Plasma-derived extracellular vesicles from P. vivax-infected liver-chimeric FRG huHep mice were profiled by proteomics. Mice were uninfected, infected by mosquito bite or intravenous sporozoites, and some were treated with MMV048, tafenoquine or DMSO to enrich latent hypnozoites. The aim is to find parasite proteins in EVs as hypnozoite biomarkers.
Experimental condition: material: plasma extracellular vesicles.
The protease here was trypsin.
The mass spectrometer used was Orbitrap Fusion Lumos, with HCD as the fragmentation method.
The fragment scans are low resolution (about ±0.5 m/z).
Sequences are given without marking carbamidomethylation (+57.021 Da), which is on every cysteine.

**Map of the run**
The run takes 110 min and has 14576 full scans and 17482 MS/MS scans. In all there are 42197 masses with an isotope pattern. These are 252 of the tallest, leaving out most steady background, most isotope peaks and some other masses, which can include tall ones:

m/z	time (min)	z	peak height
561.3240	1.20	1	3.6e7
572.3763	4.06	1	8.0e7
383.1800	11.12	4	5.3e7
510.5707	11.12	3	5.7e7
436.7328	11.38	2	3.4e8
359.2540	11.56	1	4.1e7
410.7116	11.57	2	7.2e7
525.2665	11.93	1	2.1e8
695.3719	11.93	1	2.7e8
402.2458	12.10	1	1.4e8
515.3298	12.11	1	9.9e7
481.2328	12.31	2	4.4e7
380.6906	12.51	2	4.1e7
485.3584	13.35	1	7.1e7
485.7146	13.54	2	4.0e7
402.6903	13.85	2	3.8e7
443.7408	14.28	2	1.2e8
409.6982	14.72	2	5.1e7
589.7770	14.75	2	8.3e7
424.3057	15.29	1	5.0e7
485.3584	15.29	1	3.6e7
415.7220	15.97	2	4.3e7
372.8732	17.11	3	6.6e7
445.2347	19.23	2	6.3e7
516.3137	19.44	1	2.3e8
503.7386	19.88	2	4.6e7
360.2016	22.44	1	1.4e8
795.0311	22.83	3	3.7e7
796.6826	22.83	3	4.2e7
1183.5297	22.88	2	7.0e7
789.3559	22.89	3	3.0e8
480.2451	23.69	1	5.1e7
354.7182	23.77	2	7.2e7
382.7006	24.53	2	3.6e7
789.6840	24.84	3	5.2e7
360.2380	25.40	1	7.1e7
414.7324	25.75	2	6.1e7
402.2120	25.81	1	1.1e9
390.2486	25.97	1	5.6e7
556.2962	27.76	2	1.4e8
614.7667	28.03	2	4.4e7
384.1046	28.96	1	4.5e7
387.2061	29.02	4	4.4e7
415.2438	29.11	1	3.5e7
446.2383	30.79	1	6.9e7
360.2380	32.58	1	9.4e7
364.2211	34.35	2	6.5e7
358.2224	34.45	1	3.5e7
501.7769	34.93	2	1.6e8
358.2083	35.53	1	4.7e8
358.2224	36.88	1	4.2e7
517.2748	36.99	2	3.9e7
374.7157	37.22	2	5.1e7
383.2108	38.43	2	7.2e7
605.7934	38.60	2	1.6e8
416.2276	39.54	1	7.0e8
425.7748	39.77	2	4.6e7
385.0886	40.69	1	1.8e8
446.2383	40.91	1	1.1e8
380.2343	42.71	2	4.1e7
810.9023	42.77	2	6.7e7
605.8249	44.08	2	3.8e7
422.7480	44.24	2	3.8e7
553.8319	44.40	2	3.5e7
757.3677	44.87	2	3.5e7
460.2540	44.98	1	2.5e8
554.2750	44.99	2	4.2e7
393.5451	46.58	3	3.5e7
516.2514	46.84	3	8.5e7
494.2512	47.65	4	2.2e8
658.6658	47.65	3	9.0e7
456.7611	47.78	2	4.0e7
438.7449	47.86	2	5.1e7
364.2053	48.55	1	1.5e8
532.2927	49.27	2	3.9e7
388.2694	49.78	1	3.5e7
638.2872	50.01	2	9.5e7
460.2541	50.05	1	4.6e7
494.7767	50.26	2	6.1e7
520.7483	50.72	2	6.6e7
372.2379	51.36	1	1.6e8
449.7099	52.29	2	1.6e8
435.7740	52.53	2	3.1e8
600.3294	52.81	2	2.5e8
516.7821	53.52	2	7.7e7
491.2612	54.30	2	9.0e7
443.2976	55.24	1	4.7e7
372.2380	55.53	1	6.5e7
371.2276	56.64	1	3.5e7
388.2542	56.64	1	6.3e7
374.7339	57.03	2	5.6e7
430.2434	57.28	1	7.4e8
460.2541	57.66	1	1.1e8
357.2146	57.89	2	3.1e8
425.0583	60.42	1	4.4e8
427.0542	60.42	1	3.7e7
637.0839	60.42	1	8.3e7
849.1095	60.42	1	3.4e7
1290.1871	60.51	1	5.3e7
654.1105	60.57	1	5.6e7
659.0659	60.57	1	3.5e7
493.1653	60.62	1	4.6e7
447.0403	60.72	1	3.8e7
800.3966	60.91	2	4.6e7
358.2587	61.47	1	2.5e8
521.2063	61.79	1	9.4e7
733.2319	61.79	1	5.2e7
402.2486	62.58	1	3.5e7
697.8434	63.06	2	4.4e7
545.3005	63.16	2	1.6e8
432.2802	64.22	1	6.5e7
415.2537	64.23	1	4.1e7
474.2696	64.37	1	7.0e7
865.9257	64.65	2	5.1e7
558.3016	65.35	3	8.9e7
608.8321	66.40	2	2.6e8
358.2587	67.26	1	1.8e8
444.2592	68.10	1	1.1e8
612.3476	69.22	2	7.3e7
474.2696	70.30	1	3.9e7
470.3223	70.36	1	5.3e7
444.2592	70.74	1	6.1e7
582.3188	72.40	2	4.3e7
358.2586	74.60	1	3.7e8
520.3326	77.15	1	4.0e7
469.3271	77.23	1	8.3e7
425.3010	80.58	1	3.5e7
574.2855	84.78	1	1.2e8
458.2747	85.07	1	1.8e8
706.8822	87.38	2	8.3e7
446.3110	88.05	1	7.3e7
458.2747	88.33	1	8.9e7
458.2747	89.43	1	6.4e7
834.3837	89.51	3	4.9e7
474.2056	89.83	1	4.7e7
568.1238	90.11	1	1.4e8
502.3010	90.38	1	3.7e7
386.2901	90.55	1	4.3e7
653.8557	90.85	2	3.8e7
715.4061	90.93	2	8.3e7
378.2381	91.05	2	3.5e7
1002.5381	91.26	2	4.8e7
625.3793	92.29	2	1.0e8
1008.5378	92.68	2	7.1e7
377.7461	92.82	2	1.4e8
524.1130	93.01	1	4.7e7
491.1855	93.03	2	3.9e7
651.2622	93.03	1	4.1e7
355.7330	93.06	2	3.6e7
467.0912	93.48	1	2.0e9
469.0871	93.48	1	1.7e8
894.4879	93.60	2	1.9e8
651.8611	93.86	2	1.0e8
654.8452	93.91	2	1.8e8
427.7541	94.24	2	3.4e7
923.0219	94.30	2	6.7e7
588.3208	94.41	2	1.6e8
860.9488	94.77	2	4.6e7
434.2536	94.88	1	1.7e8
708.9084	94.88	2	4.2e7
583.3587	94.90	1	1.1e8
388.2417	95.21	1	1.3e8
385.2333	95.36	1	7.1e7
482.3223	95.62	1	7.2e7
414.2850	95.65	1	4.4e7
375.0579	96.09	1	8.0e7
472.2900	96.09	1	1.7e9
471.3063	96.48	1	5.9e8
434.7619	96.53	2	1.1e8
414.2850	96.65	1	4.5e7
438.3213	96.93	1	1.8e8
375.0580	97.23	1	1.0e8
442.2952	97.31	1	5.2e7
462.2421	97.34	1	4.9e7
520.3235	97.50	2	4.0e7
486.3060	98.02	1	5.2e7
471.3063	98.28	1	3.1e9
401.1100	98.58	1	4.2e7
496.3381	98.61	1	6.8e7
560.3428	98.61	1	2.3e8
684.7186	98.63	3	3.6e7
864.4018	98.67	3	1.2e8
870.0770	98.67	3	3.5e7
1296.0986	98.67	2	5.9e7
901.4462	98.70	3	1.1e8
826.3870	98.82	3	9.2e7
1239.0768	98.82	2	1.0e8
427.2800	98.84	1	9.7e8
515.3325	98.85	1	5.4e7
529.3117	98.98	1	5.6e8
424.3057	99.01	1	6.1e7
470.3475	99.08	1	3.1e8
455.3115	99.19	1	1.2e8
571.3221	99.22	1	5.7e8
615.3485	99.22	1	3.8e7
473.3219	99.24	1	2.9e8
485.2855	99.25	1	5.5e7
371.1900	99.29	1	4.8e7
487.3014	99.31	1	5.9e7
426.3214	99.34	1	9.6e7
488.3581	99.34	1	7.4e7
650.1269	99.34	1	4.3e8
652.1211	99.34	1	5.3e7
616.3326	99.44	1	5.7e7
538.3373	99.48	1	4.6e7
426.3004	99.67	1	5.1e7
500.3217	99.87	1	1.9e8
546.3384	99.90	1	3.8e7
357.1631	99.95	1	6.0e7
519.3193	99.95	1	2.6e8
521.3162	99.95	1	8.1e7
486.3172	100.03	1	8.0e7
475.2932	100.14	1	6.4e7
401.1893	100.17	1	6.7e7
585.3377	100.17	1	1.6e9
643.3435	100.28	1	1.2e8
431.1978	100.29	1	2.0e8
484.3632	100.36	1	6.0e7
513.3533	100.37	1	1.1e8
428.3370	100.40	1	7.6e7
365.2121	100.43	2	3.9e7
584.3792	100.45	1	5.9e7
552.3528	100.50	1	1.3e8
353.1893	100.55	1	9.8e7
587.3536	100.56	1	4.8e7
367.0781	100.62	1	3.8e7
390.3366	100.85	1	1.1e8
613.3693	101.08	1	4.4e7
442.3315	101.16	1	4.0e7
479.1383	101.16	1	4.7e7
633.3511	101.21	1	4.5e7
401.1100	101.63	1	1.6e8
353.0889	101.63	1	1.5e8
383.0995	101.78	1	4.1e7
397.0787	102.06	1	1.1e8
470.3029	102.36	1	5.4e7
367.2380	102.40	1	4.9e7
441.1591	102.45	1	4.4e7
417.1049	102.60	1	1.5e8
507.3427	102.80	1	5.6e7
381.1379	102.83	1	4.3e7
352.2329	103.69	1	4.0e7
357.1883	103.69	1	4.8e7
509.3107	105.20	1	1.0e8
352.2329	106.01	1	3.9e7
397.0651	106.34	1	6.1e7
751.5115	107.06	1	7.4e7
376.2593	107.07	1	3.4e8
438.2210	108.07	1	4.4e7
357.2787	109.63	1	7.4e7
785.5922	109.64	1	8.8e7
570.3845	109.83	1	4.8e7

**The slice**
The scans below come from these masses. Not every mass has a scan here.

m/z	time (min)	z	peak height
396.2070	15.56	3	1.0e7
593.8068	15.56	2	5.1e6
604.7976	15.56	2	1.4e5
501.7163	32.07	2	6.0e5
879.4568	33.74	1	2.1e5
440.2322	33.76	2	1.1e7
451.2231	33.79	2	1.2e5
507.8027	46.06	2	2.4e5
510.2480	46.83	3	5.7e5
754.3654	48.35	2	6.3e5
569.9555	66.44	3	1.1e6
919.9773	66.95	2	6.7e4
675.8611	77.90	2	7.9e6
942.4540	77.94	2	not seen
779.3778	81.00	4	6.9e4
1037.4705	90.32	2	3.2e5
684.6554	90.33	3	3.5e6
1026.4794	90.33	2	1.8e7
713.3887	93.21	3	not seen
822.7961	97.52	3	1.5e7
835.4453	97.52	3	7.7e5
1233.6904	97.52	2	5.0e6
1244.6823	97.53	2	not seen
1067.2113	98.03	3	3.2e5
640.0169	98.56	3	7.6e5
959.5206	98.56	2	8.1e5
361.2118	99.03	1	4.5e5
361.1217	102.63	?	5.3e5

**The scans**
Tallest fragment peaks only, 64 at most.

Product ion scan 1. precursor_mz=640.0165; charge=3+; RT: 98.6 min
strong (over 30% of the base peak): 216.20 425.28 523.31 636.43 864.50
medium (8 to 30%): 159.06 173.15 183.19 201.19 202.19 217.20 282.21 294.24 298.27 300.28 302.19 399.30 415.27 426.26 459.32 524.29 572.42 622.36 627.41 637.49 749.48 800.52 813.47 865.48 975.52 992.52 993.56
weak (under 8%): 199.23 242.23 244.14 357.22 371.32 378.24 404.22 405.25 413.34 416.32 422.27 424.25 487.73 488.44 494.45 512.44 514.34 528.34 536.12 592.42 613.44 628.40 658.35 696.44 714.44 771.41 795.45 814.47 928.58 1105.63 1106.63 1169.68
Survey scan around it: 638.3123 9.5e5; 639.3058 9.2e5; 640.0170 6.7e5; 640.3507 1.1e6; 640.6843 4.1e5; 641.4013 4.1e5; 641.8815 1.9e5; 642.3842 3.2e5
Leading candidate: VTVVIDWLQDILTQM[+15.9949]K
Estimated probability: 99%
Lower-ranked matches: n/a
Ions assigned: y2 +M[+15.9949]K 294.24 | y3 +Q 422.27 | y4 +T 523.31 | y5 +L 636.43 | y6 +I 749.48 | y7 +D 864.50 | y8 +Q 992.52 | y9 +L 1105.63 | b2 +VT 201.19 | b3 +V 300.28 | b4 +V 399.30 | b5 +I 512.44 | b6 +D 627.41 | b7 +W 813.47 | b10 +LQD 1169.68 | y3-H2O 404.22 | y3-NH3 405.25 | y8-NH3 975.52 | b2-H2O 183.19 | b3-H2O 282.21 | b5-H2O 494.45 | b7-H2O 795.45 | a2 173.15 | a4 371.32 | immonium W 159.06 | y4 13C 524.29 | b6 13C 628.40 | y5 13C 637.49 | b7 13C 814.47 | y7 13C 865.48 | y8 13C 993.56 | y9 13C 1106.63

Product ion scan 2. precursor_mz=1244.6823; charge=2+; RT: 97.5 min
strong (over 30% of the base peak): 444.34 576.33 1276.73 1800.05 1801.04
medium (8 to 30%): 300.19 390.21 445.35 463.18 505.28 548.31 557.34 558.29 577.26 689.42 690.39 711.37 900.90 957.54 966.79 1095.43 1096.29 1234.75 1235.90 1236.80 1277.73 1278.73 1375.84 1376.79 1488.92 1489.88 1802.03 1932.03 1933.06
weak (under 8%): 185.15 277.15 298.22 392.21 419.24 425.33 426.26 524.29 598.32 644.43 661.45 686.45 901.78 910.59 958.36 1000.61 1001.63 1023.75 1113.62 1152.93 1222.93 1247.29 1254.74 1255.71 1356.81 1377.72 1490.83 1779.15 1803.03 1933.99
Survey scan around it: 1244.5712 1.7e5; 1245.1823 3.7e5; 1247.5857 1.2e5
Leading candidate: IADFELPTIIVPEQTIEIPSIK + a sodium ion in place of a proton (+21.982 Da) (site open)
Estimated probability: 90%
Lower-ranked matches: n/a
Ions assigned: y4 444.34 | y5 +I 557.34 | y6 +E 686.45 | y11 1276.73 | y12 +V 1375.84 | y13 +I 1488.92 | y16 +PTI 1800.05 | y16²⁺ 900.90 | y17²⁺ +L 957.54 | y19²⁺ +FE 1095.43 | y20²⁺ +D 1152.93 | b2 +IA 185.15 | b3 +D 300.19 | b5 +FE 576.33 | b6 +L 689.42 | b9 +PTI 1000.61 | b10 +I 1113.62 | b16 1803.03 | b17 +E 1932.03 | y4-H2O 426.26 | a4 419.24 | a5 548.31 | a6 661.45 | precursor-H2O²⁺ 1235.90 | y4 13C 445.35 | b5 13C 577.26 | b6 13C 690.39 | y11 13C 1277.73 | y12 13C 1376.79 | y13 13C 1489.88 | y16 13C 1801.04 | b17 13C 1933.06

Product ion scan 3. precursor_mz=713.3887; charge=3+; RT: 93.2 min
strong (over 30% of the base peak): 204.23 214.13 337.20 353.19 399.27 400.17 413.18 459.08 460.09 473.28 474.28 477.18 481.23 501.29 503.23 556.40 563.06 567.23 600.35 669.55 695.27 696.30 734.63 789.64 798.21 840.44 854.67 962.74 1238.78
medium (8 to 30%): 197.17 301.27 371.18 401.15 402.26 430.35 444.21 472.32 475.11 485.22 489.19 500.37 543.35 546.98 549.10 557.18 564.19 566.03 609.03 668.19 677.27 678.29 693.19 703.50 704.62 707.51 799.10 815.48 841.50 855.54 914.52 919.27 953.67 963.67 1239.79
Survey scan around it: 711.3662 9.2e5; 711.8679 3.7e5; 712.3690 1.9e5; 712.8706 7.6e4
Leading candidate: VNSEIQEVTALIHDGTLLGK at M+1
Estimated probability: 99%
Lower-ranked matches: n/a
Ions assigned: y2 +GK 204.23 | y4 +LL 430.35 | y7 +DGT 703.50 | y8 +H 840.44 | y9 +I 953.67 | y12 +TAL 1238.78 | y13²⁺ +V 669.55 | y15²⁺ +QE 798.21 | y17²⁺ +EI 919.27 | y18²⁺ +S 962.74 | b2 +VN 214.13 | b3 +S 301.27 | b5 +EI 543.35 | b2-NH3 197.17 | y16²⁺ or b16²⁺ 854.67 | y12 13C 1239.79

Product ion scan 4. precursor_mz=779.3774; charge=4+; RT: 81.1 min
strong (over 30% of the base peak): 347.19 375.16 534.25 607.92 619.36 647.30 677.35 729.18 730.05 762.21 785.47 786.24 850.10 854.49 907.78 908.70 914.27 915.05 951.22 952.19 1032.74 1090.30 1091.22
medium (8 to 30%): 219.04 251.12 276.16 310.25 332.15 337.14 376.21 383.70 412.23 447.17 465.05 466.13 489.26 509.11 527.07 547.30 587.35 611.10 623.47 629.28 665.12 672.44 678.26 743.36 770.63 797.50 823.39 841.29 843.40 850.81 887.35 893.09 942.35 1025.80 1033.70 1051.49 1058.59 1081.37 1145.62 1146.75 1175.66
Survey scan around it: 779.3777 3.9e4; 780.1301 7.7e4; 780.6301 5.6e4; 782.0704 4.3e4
Leading candidate: AM[+15.9949]GVPM[+31.9898]MGLDYSDEINQVVEVRETVRK
Estimated probability: 65%
Lower-ranked matches: AMGVPM[+31.9898]M[+15.9949]GLDYSDEINQVVEVRETVRK - 15%; AM[+31.9898]GVPMM[+15.9949]GLDYSDEINQVVEVRETVRK - 10%
The site of the modification is ambiguous.
Ions assigned for the leading candidate: y12²⁺ 729.18 | y13²⁺ +I 785.47 | y14²⁺ +E 850.10 | y15²⁺ +D 907.78 | y17²⁺ +YS 1032.74 | y18²⁺ +D 1090.30 | y23³⁺ 914.27 | b2 +AM[+15.9949] 219.04 | b3 +G 276.16 | b4 +V 375.16 | b8 823.39 | b10 +LD 1051.49 | y10²⁺ or b11²⁺ 607.92 | y7 or b16²⁺ 887.35 | y16²⁺ or b17²⁺ 951.22 | b4 13C 376.21

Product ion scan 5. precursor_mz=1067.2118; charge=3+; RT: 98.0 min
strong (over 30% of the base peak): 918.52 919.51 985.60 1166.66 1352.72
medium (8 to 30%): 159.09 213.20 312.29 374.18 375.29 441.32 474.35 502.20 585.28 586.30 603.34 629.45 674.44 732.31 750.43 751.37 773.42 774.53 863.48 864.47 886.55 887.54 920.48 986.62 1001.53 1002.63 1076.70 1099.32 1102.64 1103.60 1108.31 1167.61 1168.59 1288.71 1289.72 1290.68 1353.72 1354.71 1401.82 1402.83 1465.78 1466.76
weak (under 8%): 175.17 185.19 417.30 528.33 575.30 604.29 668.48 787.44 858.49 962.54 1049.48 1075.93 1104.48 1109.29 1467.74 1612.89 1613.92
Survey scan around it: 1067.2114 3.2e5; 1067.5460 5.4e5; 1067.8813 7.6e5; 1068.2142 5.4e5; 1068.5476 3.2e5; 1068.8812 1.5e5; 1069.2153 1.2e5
Leading candidate: VLVEQGFIVPEM[+15.9949]QTFLWTM[+15.9949]PAFEVSLR
Estimated probability: 99%
Lower-ranked matches: n/a
Ions assigned: y1 +R 175.17 | y3 +SL 375.29 | y4 +V 474.35 | y5 +E 603.34 | y6 +F 750.43 | y8 +PA 918.52 | y10 +TM[+15.9949] 1166.66 | y11 +W 1352.72 | y12 +L 1465.78 | y13 +F 1612.89 | y18²⁺ 1108.31 | b2 +VL 213.20 | b3 +V 312.29 | b4 +E 441.32 | b7 +QGF 773.42 | b8 +I 886.55 | b9 +V 985.60 | y5-H2O 585.28 | a2 185.19 | a8 858.49 | immonium W 159.09 | y5 13C 604.29 | y6 13C 751.37 | b7 13C 774.53 | b8 13C 887.54 | y8 13C 919.51 | b9 13C 986.62 | y10 13C 1167.61 | y11 13C 1353.72 | y12 13C 1466.76 | y13 13C 1613.92

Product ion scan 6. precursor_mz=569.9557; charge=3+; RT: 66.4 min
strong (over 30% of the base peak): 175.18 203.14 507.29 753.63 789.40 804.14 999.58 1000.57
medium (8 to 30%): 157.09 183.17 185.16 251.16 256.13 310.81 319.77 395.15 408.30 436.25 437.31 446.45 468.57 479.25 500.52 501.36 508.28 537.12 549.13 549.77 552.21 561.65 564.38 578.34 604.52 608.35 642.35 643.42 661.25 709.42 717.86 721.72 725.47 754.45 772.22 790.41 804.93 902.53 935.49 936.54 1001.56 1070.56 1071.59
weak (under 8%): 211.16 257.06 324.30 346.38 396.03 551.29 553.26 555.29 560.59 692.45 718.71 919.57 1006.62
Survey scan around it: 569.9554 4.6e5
Leading candidate: TTANLHAPIFSM[+15.9949]NFK
Estimated probability: 99%
Lower-ranked matches: n/a
Ions assigned: y3 +NFK 408.30 | y4 +M[+15.9949] 555.29 | y5 +S 642.35 | y6 +F 789.40 | y7 +I 902.53 | y8 +P 999.58 | y8²⁺ 500.52 | y9 +A 1070.56 | y10²⁺ +H 604.52 | y12²⁺ +NL 717.86 | y12³⁺ 479.25 | y13²⁺ +A 753.63 | y14²⁺ +T 804.14 | b2 +TT 203.14 | b6²⁺ 319.77 | b7 +A 709.42 | b9 +PI 919.57 | b2-H2O 185.16 | b3-H2O 256.13 | b7-NH3 692.45 | b7-H2O²⁺ 346.38 | a2 175.18 | y5 13C 643.42 | y6 13C 790.41 | y8 13C 1000.57 | y9 13C 1071.59

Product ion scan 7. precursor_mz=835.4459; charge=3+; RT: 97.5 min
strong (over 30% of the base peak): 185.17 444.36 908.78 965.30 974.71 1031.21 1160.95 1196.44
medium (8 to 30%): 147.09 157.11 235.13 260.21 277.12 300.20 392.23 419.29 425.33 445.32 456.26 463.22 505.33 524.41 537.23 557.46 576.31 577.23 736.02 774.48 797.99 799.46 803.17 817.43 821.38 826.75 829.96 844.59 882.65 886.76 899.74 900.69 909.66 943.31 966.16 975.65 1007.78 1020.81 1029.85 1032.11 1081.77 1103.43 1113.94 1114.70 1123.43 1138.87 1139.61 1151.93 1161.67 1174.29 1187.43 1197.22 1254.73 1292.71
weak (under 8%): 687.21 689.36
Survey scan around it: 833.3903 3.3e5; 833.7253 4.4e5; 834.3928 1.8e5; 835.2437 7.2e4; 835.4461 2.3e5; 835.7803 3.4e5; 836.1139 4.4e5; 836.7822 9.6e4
Compared with scan 2, the neutral mass is about 15.97 Da heavier. Recurring here: that scan's b2, b3, b5, b6, y4 and y5. Moved by the same mass, divided by the ion's charge: scan 2's y11 to 1292.71, y16²⁺ to 908.78, y17²⁺ to 965.30, y19²⁺ to 1103.43, y20²⁺ to 1160.95.
Leading candidate: IADFELPTIIVPEQTIEIPSIK with a calcium ion in place of two protons (+37.947 Da) (unlocalised)
Estimated probability: 90%
Lower-ranked matches: n/a
Ions assigned: y1 +K 147.09 | y2 +I 260.21 | y4 +PS 444.36 | y5 +I 557.46 | y7 +IE 799.46 | y11 1292.71 | y16²⁺ 908.78 | y17²⁺ +L 965.30 | y18²⁺ +E 1029.85 | y19²⁺ +F 1103.43 | y20²⁺ +D 1160.95 | y21²⁺ +A 1196.44 | b2 +IA 185.17 | b3 +D 300.20 | b5 +FE 576.31 | b6 +L 689.36 | b14²⁺ 803.17 | b17²⁺ +TIE 974.71 | b18²⁺ +I 1031.21 | b20²⁺ +PS 1123.43 | y8-H2O 882.65 | y12-H2O²⁺ 687.21 | b15-H2O²⁺ 844.59 | a2 157.11 | a4 419.29 | y4 13C 445.32 | b5 13C 577.23

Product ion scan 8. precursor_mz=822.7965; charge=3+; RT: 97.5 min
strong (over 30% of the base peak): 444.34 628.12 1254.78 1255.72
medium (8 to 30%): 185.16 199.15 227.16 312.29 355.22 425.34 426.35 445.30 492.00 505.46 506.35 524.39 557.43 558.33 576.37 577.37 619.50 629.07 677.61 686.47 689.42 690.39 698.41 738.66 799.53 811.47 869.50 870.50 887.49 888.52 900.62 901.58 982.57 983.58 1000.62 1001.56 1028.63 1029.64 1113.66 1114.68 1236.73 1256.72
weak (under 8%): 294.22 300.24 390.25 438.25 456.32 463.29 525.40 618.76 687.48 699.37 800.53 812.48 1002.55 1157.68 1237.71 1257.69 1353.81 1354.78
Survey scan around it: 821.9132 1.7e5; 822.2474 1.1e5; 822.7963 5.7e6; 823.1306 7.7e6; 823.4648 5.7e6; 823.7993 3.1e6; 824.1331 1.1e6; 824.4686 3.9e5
Compared with scan 2, this peptide measures about 21.98 Da lighter. The peaks in common include that scan's b3, b5, b6, b9, b10, y4, y5 and y6. Moved by the same mass: scan 2's y11 to 1254.78, y12 to 1353.81.
Leading candidate: IADFELPTIIVPEQTIEIPSIK
Estimated probability: 99%
Lower-ranked matches: n/a
Ions assigned: y4 444.34 | y5 +I 557.43 | y6 +E 686.47 | y7 +I 799.53 | y8 +T 900.62 | y9 +Q 1028.63 | y10 +E 1157.68 | y11 +P 1254.78 | y11²⁺ 628.12 | y12 +V 1353.81 | y12²⁺ 677.61 | b2 +IA 185.16 | b3 +D 300.24 | b5 +FE 576.37 | b6 +L 689.42 | b8 +PT 887.49 | b9 +I 1000.62 | b10 +I 1113.66 | y11-H2O 1236.73 | b8-H2O 869.50 | b9-H2O 982.57 | y4 13C 445.30 | b5 13C 577.37 | y6 13C 687.48 | b6 13C 690.39 | y7 13C 800.53 | b8-H2O 13C 870.50 | b8 13C 888.52 | y8 13C 901.58 | b9-H2O 13C 983.58 | b9 13C 1001.56 | y9 13C 1029.64 | b10 13C 1114.68 | y11 13C 1255.72

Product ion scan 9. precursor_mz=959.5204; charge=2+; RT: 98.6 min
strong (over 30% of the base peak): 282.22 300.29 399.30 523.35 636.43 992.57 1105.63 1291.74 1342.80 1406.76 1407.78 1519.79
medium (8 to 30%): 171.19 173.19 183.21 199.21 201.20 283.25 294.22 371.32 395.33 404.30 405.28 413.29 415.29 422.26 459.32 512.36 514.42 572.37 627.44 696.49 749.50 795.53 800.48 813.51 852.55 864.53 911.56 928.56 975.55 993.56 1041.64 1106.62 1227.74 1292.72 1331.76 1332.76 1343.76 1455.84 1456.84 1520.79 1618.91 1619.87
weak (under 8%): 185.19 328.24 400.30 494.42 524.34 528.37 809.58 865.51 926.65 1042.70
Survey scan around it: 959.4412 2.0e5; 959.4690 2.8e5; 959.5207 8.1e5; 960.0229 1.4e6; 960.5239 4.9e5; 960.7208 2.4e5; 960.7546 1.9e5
Same neutral mass as scan 1, at another charge and at about the same time. The peaks in common include scan 1's y2, y3, y4, y5, y6, y7, y8 and y9.
Leading candidate: VTVVIDWLQDILTQM[+15.9949]K
Estimated probability: 99%
Lower-ranked matches: n/a
Ions assigned: y2 +M[+15.9949]K 294.22 | y3 +Q 422.26 | y4 +T 523.35 | y5 +L 636.43 | y6 +I 749.50 | y7 +D 864.53 | y8 +Q 992.57 | y9 +L 1105.63 | y10 +W 1291.74 | y11 +D 1406.76 | y12 +I 1519.79 | y13 +V 1618.91 | b2 +VT 201.20 | b3 +V 300.29 | b4 +V 399.30 | b5 +I 512.36 | b6 +D 627.44 | b7 +W 813.51 | b8 +L 926.65 | y3-H2O 404.30 | y3-NH3 405.28 | y8-NH3 975.55 | b2-H2O 183.21 | b3-H2O 282.22 | b5-H2O 494.42 | b7-H2O 795.53 | a2 173.19 | a4 371.32 | b4 13C 400.30 | y4 13C 524.34 | y7 13C 865.51 | y8 13C 993.56 | y9 13C 1106.62 | y10 13C 1292.72 | y11 13C 1407.78 | y12 13C 1520.79 | y13 13C 1619.87

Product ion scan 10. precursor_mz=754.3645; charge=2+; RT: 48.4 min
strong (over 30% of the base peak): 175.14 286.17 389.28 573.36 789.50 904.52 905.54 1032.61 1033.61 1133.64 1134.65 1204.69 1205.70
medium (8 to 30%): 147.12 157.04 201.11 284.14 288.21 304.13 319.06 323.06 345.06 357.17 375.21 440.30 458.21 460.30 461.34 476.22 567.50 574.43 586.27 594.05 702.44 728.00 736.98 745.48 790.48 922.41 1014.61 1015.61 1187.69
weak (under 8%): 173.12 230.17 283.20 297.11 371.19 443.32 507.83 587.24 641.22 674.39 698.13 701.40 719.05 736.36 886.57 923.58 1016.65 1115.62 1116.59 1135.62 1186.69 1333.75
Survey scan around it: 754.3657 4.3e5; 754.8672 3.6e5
Leading candidate: SSEATQDSELATLR
Estimated probability: 99%
Lower-ranked matches: n/a
Ions assigned: y2 +LR 288.21 | y3 +T 389.28 | y4 +A 460.30 | y5 +L 573.36 | y6 +E 702.44 | y7 +S 789.50 | y8 +D 904.52 | y9 +Q 1032.61 | y10 +T 1133.64 | y10²⁺ 567.50 | y11 +A 1204.69 | b3 +SSE 304.13 | b4 +A 375.21 | b5 +T 476.22 | y3-H2O 371.19 | y4-NH3 443.32 | y8-H2O 886.57 | y9-H2O 1014.61 | y9-NH3 1015.61 | y9-H2O²⁺ 507.83 | y10-H2O 1115.62 | y11-H2O 1186.69 | y11-NH3 1187.69 | y11-H2O²⁺ 594.05 | b2-H2O 157.04 | b3-H2O 286.17 | b4-H2O 357.17 | b5-H2O 458.21 | b6-H2O 586.27 | b7-H2O 701.40 | a2 147.12 | y1 or b2 175.14 | precursor-H2O²⁺ 745.48 | y4 13C 461.34 | y5 13C 574.43 | y7 13C 790.48 | y8 13C 905.54 | y9-NH3 13C 1016.65 | y9 13C 1033.61 | y10 13C 1134.65 | y11 13C 1205.70

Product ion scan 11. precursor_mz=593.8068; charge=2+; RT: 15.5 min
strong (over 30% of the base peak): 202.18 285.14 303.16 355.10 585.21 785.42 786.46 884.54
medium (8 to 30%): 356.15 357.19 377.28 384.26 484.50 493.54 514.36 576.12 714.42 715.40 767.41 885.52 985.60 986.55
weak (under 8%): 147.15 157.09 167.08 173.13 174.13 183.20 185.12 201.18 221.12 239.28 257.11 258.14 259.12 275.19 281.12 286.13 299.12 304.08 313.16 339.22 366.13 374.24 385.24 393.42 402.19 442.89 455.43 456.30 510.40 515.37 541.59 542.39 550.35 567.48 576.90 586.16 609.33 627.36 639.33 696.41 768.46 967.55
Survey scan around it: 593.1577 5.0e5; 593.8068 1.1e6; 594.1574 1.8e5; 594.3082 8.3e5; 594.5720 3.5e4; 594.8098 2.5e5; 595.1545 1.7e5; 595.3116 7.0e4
Leading candidate: SNTVASLHTEK
Estimated probability: 99%
Lower-ranked matches: n/a
Ions assigned: y1 +K 147.15 | y3 +TE 377.28 | y4 +H 514.36 | y5 +L 627.36 | y6 +S 714.42 | y7 +A 785.42 | y8 +V 884.54 | y8²⁺ 442.89 | y9 +T 985.60 | y9²⁺ 493.54 | y10²⁺ +N 550.35 | b2 +SN 202.18 | b3 +T 303.16 | b4 +V 402.19 | y5-H2O 609.33 | y6-H2O 696.41 | y7-H2O 767.41 | y9-H2O 967.55 | y9-H2O²⁺ 484.50 | b2-NH3 185.12 | b3-H2O 285.14 | b4-H2O 384.26 | a3 275.19 | a4 374.24 | precursor-H2O²⁺ 585.21 | y4 13C 515.37 | y6 13C 715.40 | y7 13C 786.46 | y8 13C 885.52 | y9 13C 986.55

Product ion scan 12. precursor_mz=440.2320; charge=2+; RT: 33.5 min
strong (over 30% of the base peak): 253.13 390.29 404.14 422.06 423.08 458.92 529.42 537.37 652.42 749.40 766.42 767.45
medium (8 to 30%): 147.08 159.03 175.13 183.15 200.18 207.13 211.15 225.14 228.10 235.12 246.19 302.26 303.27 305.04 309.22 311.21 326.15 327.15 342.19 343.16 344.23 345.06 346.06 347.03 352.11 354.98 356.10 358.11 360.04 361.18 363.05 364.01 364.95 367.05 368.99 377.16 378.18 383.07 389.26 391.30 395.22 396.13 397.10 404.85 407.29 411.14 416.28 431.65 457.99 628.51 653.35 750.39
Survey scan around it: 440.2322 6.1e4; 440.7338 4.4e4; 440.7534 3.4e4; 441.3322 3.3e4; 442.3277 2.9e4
Leading candidate: LNDFSGVK
Estimated probability: 99%
Lower-ranked matches: n/a
Ions assigned: y1 +K 147.08 | y2 +V 246.19 | y3 +G 303.27 | y4 +S 390.29 | y5 +F 537.37 | y6 +D 652.42 | y7 +N 766.42 | b2 +LN 228.10 | b3 +D 343.16 | b2-NH3 211.15 | b3-NH3 326.15 | a2 200.18 | y4 13C 391.30 | y6 13C 653.35 | y7 13C 767.45

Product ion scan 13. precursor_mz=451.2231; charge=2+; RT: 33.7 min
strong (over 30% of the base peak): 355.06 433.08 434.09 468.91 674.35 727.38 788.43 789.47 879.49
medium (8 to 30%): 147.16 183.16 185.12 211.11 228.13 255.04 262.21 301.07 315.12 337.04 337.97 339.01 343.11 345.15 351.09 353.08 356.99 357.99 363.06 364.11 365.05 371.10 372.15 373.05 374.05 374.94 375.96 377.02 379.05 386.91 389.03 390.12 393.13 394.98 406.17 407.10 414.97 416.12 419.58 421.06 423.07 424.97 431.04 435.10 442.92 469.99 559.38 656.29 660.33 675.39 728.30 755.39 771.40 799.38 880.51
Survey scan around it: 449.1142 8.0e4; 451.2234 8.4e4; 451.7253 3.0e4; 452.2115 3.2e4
Relative to scan 12, the neutral mass is about 21.98 Da heavier. Shared peaks include that scan's b2, y1 and y4. Moved by the same mass: scan 12's b3 to 365.05, y6 to 674.35, y7 to 788.43.
Leading candidate: LNDFSGVK, carrying a sodium ion in place of a proton (+21.982 Da) at an undetermined site
Estimated probability: 90%
Lower-ranked matches: n/a
Ions assigned: y1 +K 147.16 | y4 +SGV 390.12 | y6 +D[+21.9819]F 674.35 | y7 +N 788.43 | b2 +LN 228.13 | b3 +D[+21.9819] 365.05 | b6 +FSG 656.29 | b7 +V 755.39 | b2-NH3 211.11 | a3 337.04 | y6 13C 675.39 | y7 13C 789.47

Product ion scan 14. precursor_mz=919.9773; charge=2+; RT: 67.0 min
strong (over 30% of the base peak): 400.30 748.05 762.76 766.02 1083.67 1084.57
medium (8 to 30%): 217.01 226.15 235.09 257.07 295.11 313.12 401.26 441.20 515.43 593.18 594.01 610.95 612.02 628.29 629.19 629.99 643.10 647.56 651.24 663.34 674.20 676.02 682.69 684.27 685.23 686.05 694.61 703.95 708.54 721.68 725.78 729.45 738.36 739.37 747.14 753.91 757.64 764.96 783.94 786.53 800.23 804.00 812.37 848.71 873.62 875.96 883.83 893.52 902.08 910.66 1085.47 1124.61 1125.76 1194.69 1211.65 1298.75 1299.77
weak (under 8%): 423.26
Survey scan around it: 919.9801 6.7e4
Leading candidate: SDLPQSQPISGTLDPGVK
Estimated probability: 99%
Lower-ranked matches: n/a
Ions assigned: y4 400.30 | y5 +D 515.43 | y7 +TL 729.45 | y8 +G 786.53 | y9 +S 873.62 | y11 +PI 1083.67 | y13 +SQ 1298.75 | y15²⁺ +PQ 762.76 | b7-H2O 738.36 | b6 or y6 628.29 | y12-NH3 or b12-NH3 1194.69 | b12 or y12 1211.65 | y4 13C 401.26 | y11 13C 1084.57 | y13 13C 1299.77

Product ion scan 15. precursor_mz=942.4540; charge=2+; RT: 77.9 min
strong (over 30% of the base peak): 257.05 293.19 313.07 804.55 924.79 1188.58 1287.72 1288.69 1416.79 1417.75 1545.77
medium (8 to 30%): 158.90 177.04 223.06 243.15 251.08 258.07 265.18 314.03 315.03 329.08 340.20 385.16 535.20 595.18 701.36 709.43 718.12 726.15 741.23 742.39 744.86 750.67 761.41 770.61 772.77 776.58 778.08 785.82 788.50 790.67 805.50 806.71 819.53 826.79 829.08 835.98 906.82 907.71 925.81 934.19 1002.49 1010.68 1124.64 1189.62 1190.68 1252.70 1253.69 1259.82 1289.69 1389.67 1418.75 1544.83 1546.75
Leading candidate: YELELRPTGEVEQYSA
Estimated probability: 99%
Lower-ranked matches: n/a
Ions assigned: y2 +SA 177.04 | y3 +Y 340.20 | b2 +YE 293.19 | b4 +LE 535.20 | b6 +LR 804.55 | b8 +PT 1002.49 | b10 +GE 1188.58 | b11 +V 1287.72 | b12 +E 1416.79 | b13 +Q 1544.83 | a2 265.18 | a6 776.58 | b6 13C 805.50 | b10 13C 1189.62 | b12 13C 1417.75

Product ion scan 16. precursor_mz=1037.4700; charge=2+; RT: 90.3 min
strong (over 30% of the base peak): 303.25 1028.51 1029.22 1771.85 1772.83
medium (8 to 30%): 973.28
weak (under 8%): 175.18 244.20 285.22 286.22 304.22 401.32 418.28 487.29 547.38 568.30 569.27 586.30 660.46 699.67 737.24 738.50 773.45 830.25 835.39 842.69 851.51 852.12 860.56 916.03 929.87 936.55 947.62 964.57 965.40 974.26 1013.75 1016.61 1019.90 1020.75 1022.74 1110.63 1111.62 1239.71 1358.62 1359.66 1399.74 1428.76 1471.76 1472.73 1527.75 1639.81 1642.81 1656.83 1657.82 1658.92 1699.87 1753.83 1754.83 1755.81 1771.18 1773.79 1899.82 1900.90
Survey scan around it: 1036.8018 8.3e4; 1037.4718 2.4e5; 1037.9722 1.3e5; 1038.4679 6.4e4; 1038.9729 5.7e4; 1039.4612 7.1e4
Leading candidate: not identified

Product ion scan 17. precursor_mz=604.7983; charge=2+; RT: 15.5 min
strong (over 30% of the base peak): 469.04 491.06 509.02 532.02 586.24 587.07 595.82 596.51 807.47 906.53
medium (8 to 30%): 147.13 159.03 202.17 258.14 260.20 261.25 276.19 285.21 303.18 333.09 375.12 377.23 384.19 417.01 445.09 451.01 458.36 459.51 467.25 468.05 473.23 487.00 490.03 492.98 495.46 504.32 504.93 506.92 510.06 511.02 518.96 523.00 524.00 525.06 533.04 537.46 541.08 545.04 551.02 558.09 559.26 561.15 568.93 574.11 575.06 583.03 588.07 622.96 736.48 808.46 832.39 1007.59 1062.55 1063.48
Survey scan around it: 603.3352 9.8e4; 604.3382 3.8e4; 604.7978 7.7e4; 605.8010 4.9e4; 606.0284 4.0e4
Leading candidate: no reliable match

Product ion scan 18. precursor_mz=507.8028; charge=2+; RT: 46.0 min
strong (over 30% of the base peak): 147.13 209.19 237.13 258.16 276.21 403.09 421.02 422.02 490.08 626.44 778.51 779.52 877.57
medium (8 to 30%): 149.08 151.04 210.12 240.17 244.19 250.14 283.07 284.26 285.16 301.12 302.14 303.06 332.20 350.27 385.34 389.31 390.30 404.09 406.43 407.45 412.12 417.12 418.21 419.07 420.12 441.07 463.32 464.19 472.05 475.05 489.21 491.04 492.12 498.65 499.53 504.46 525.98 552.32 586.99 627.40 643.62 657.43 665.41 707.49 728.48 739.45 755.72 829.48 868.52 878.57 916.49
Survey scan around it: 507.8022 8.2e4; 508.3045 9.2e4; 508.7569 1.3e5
Leading candidate: HVLIYIEK
Estimated probability: 99%
Lower-ranked matches: n/a
Ions assigned: y1 +K 147.13 | y2 +E 276.21 | y3 +I 389.31 | y4 +Y 552.32 | y5 +I 665.41 | y6 +L 778.51 | y7 +V 877.57 | b2 +HV 237.13 | b3 +L 350.27 | b4 +I 463.32 | b5 +Y 626.44 | b6 +I 739.45 | b7 +E 868.52 | y2-H2O 258.16 | b3-H2O 332.20 | a2 209.19 | b5 13C 627.40 | y6 13C 779.52 | y7 13C 878.57

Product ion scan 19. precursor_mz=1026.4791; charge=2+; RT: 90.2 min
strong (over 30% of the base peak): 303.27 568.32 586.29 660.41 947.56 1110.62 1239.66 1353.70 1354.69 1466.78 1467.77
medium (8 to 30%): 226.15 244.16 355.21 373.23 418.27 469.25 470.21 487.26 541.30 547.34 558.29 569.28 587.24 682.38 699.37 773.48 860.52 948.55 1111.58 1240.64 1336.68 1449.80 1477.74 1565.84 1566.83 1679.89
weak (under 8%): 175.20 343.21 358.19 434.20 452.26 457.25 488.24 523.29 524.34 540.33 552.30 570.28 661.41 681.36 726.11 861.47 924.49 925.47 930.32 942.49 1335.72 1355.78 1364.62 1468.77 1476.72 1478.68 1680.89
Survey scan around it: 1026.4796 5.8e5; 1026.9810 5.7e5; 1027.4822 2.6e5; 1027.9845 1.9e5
Leading candidate: ENENVINEYSSILEDQR
Estimated probability: 99%
Lower-ranked matches: n/a
Ions assigned: y1 +R 175.20 | y2 +Q 303.27 | y3 +D 418.27 | y4 +E 547.34 | y5 +L 660.41 | y6 +I 773.48 | y7 +S 860.52 | y8 +S 947.56 | y9 +Y 1110.62 | y10 +E 1239.66 | y11 +N 1353.70 | y12 +I 1466.78 | y13 +V 1565.84 | y14 +N 1679.89 | b2 +EN 244.16 | b3 +E 373.23 | b4 +N 487.26 | b5 +V 586.29 | b6 +I 699.37 | b8 +NE 942.49 | y11-H2O 1335.72 | y11-NH3 1336.68 | y12-NH3 1449.80 | b2-H2O 226.15 | b3-H2O 355.21 | b4-H2O 469.25 | b5-H2O 568.32 | b6-H2O 681.36 | b6-NH3 682.38 | b8-H2O 924.49 | a5 558.29 | a12 1364.62 | a13 1477.74 | b4 13C 488.24 | b5 13C 587.24 | y5 13C 661.41 | y7 13C 861.47 | y8 13C 948.55 | y9 13C 1111.58 | y10 13C 1240.64 | y11 13C 1354.69 | y12 13C 1467.77 | y13 13C 1566.83 | y14 13C 1680.89

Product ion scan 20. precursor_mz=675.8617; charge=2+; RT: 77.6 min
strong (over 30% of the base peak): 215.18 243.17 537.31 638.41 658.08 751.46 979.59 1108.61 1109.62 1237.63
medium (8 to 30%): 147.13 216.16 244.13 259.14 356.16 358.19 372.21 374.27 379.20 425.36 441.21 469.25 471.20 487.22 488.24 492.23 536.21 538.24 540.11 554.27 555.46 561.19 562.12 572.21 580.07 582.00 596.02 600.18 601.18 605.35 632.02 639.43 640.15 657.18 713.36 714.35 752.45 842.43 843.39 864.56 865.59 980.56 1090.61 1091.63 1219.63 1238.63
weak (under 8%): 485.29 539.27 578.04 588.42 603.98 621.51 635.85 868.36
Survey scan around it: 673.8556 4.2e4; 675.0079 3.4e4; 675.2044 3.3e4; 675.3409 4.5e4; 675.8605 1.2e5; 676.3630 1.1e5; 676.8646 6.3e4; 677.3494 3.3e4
Leading candidate: IEEDLLTYNIK
Estimated probability: 99%
Lower-ranked matches: n/a
Ions assigned: y1 +K 147.13 | y3 +NI 374.27 | y4 +Y 537.31 | y5 +T 638.41 | y6 +L 751.46 | y7 +L 864.56 | y8 +D 979.59 | y9 +E 1108.61 | y10 +E 1237.63 | b2 +IE 243.17 | b3 +E 372.21 | b4 +D 487.22 | b5 +L 600.18 | b6 +L 713.36 | y3-H2O 356.16 | y5-NH3 621.51 | y9-H2O 1090.61 | y10-H2O 1219.63 | b4-H2O 469.25 | a2 215.18 | b4 13C 488.24 | y4 13C 538.24 | b5 13C 601.18 | y5 13C 639.43 | b6 13C 714.35 | y6 13C 752.45 | y7 13C 865.59 | y8 13C 980.56 | y9 13C 1109.62 | y10 13C 1238.63

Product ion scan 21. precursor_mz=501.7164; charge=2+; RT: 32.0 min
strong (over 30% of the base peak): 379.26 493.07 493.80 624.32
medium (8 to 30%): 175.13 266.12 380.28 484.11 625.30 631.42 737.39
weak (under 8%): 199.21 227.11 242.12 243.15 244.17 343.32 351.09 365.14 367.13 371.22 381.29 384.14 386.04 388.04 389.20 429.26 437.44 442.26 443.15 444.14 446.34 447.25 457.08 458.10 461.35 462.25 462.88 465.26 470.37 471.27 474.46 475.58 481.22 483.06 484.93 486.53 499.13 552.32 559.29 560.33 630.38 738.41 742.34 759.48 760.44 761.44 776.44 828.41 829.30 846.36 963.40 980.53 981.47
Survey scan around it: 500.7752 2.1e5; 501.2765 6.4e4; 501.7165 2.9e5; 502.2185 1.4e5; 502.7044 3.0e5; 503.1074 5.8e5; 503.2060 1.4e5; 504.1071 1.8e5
Leading candidate: no reliable match

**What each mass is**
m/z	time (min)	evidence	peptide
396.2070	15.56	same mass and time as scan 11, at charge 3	SNTVASLHTEK
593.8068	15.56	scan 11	SNTVASLHTEK
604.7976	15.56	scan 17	unknown
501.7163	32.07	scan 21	unknown
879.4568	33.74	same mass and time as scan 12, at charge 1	LNDFSGVK
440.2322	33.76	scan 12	LNDFSGVK
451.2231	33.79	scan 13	LNDFSGVK, carrying a sodium ion in place of a proton (+21.982 Da) at an undetermined site
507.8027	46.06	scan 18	HVLIYIEK
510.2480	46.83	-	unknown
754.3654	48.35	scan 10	SSEATQDSELATLR
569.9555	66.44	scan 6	TTANLHAPIFSM[+15.9949]NFK
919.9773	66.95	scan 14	SDLPQSQPISGTLDPGVK
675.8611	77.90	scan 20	IEEDLLTYNIK
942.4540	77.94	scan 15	YELELRPTGEVEQYSA
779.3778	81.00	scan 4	AM[+15.9949]GVPM[+31.9898]MGLDYSDEINQVVEVRETVRK (site uncertain)
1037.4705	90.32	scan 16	unknown
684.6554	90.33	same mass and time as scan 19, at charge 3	ENENVINEYSSILEDQR
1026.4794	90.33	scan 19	ENENVINEYSSILEDQR
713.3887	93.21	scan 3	VNSEIQEVTALIHDGTLLGK at M+1
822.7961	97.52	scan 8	IADFELPTIIVPEQTIEIPSIK
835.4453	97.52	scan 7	IADFELPTIIVPEQTIEIPSIK, carrying a calcium ion in place of two protons (+37.947 Da) at an undetermined site
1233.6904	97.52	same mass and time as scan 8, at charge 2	IADFELPTIIVPEQTIEIPSIK
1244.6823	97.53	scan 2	IADFELPTIIVPEQTIEIPSIK and a sodium ion in place of a proton (+21.982 Da), position not fixed by the fragments
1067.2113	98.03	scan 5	VLVEQGFIVPEM[+15.9949]QTFLWTM[+15.9949]PAFEVSLR
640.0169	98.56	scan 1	VTVVIDWLQDILTQM[+15.9949]K
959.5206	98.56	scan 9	VTVVIDWLQDILTQM[+15.9949]K
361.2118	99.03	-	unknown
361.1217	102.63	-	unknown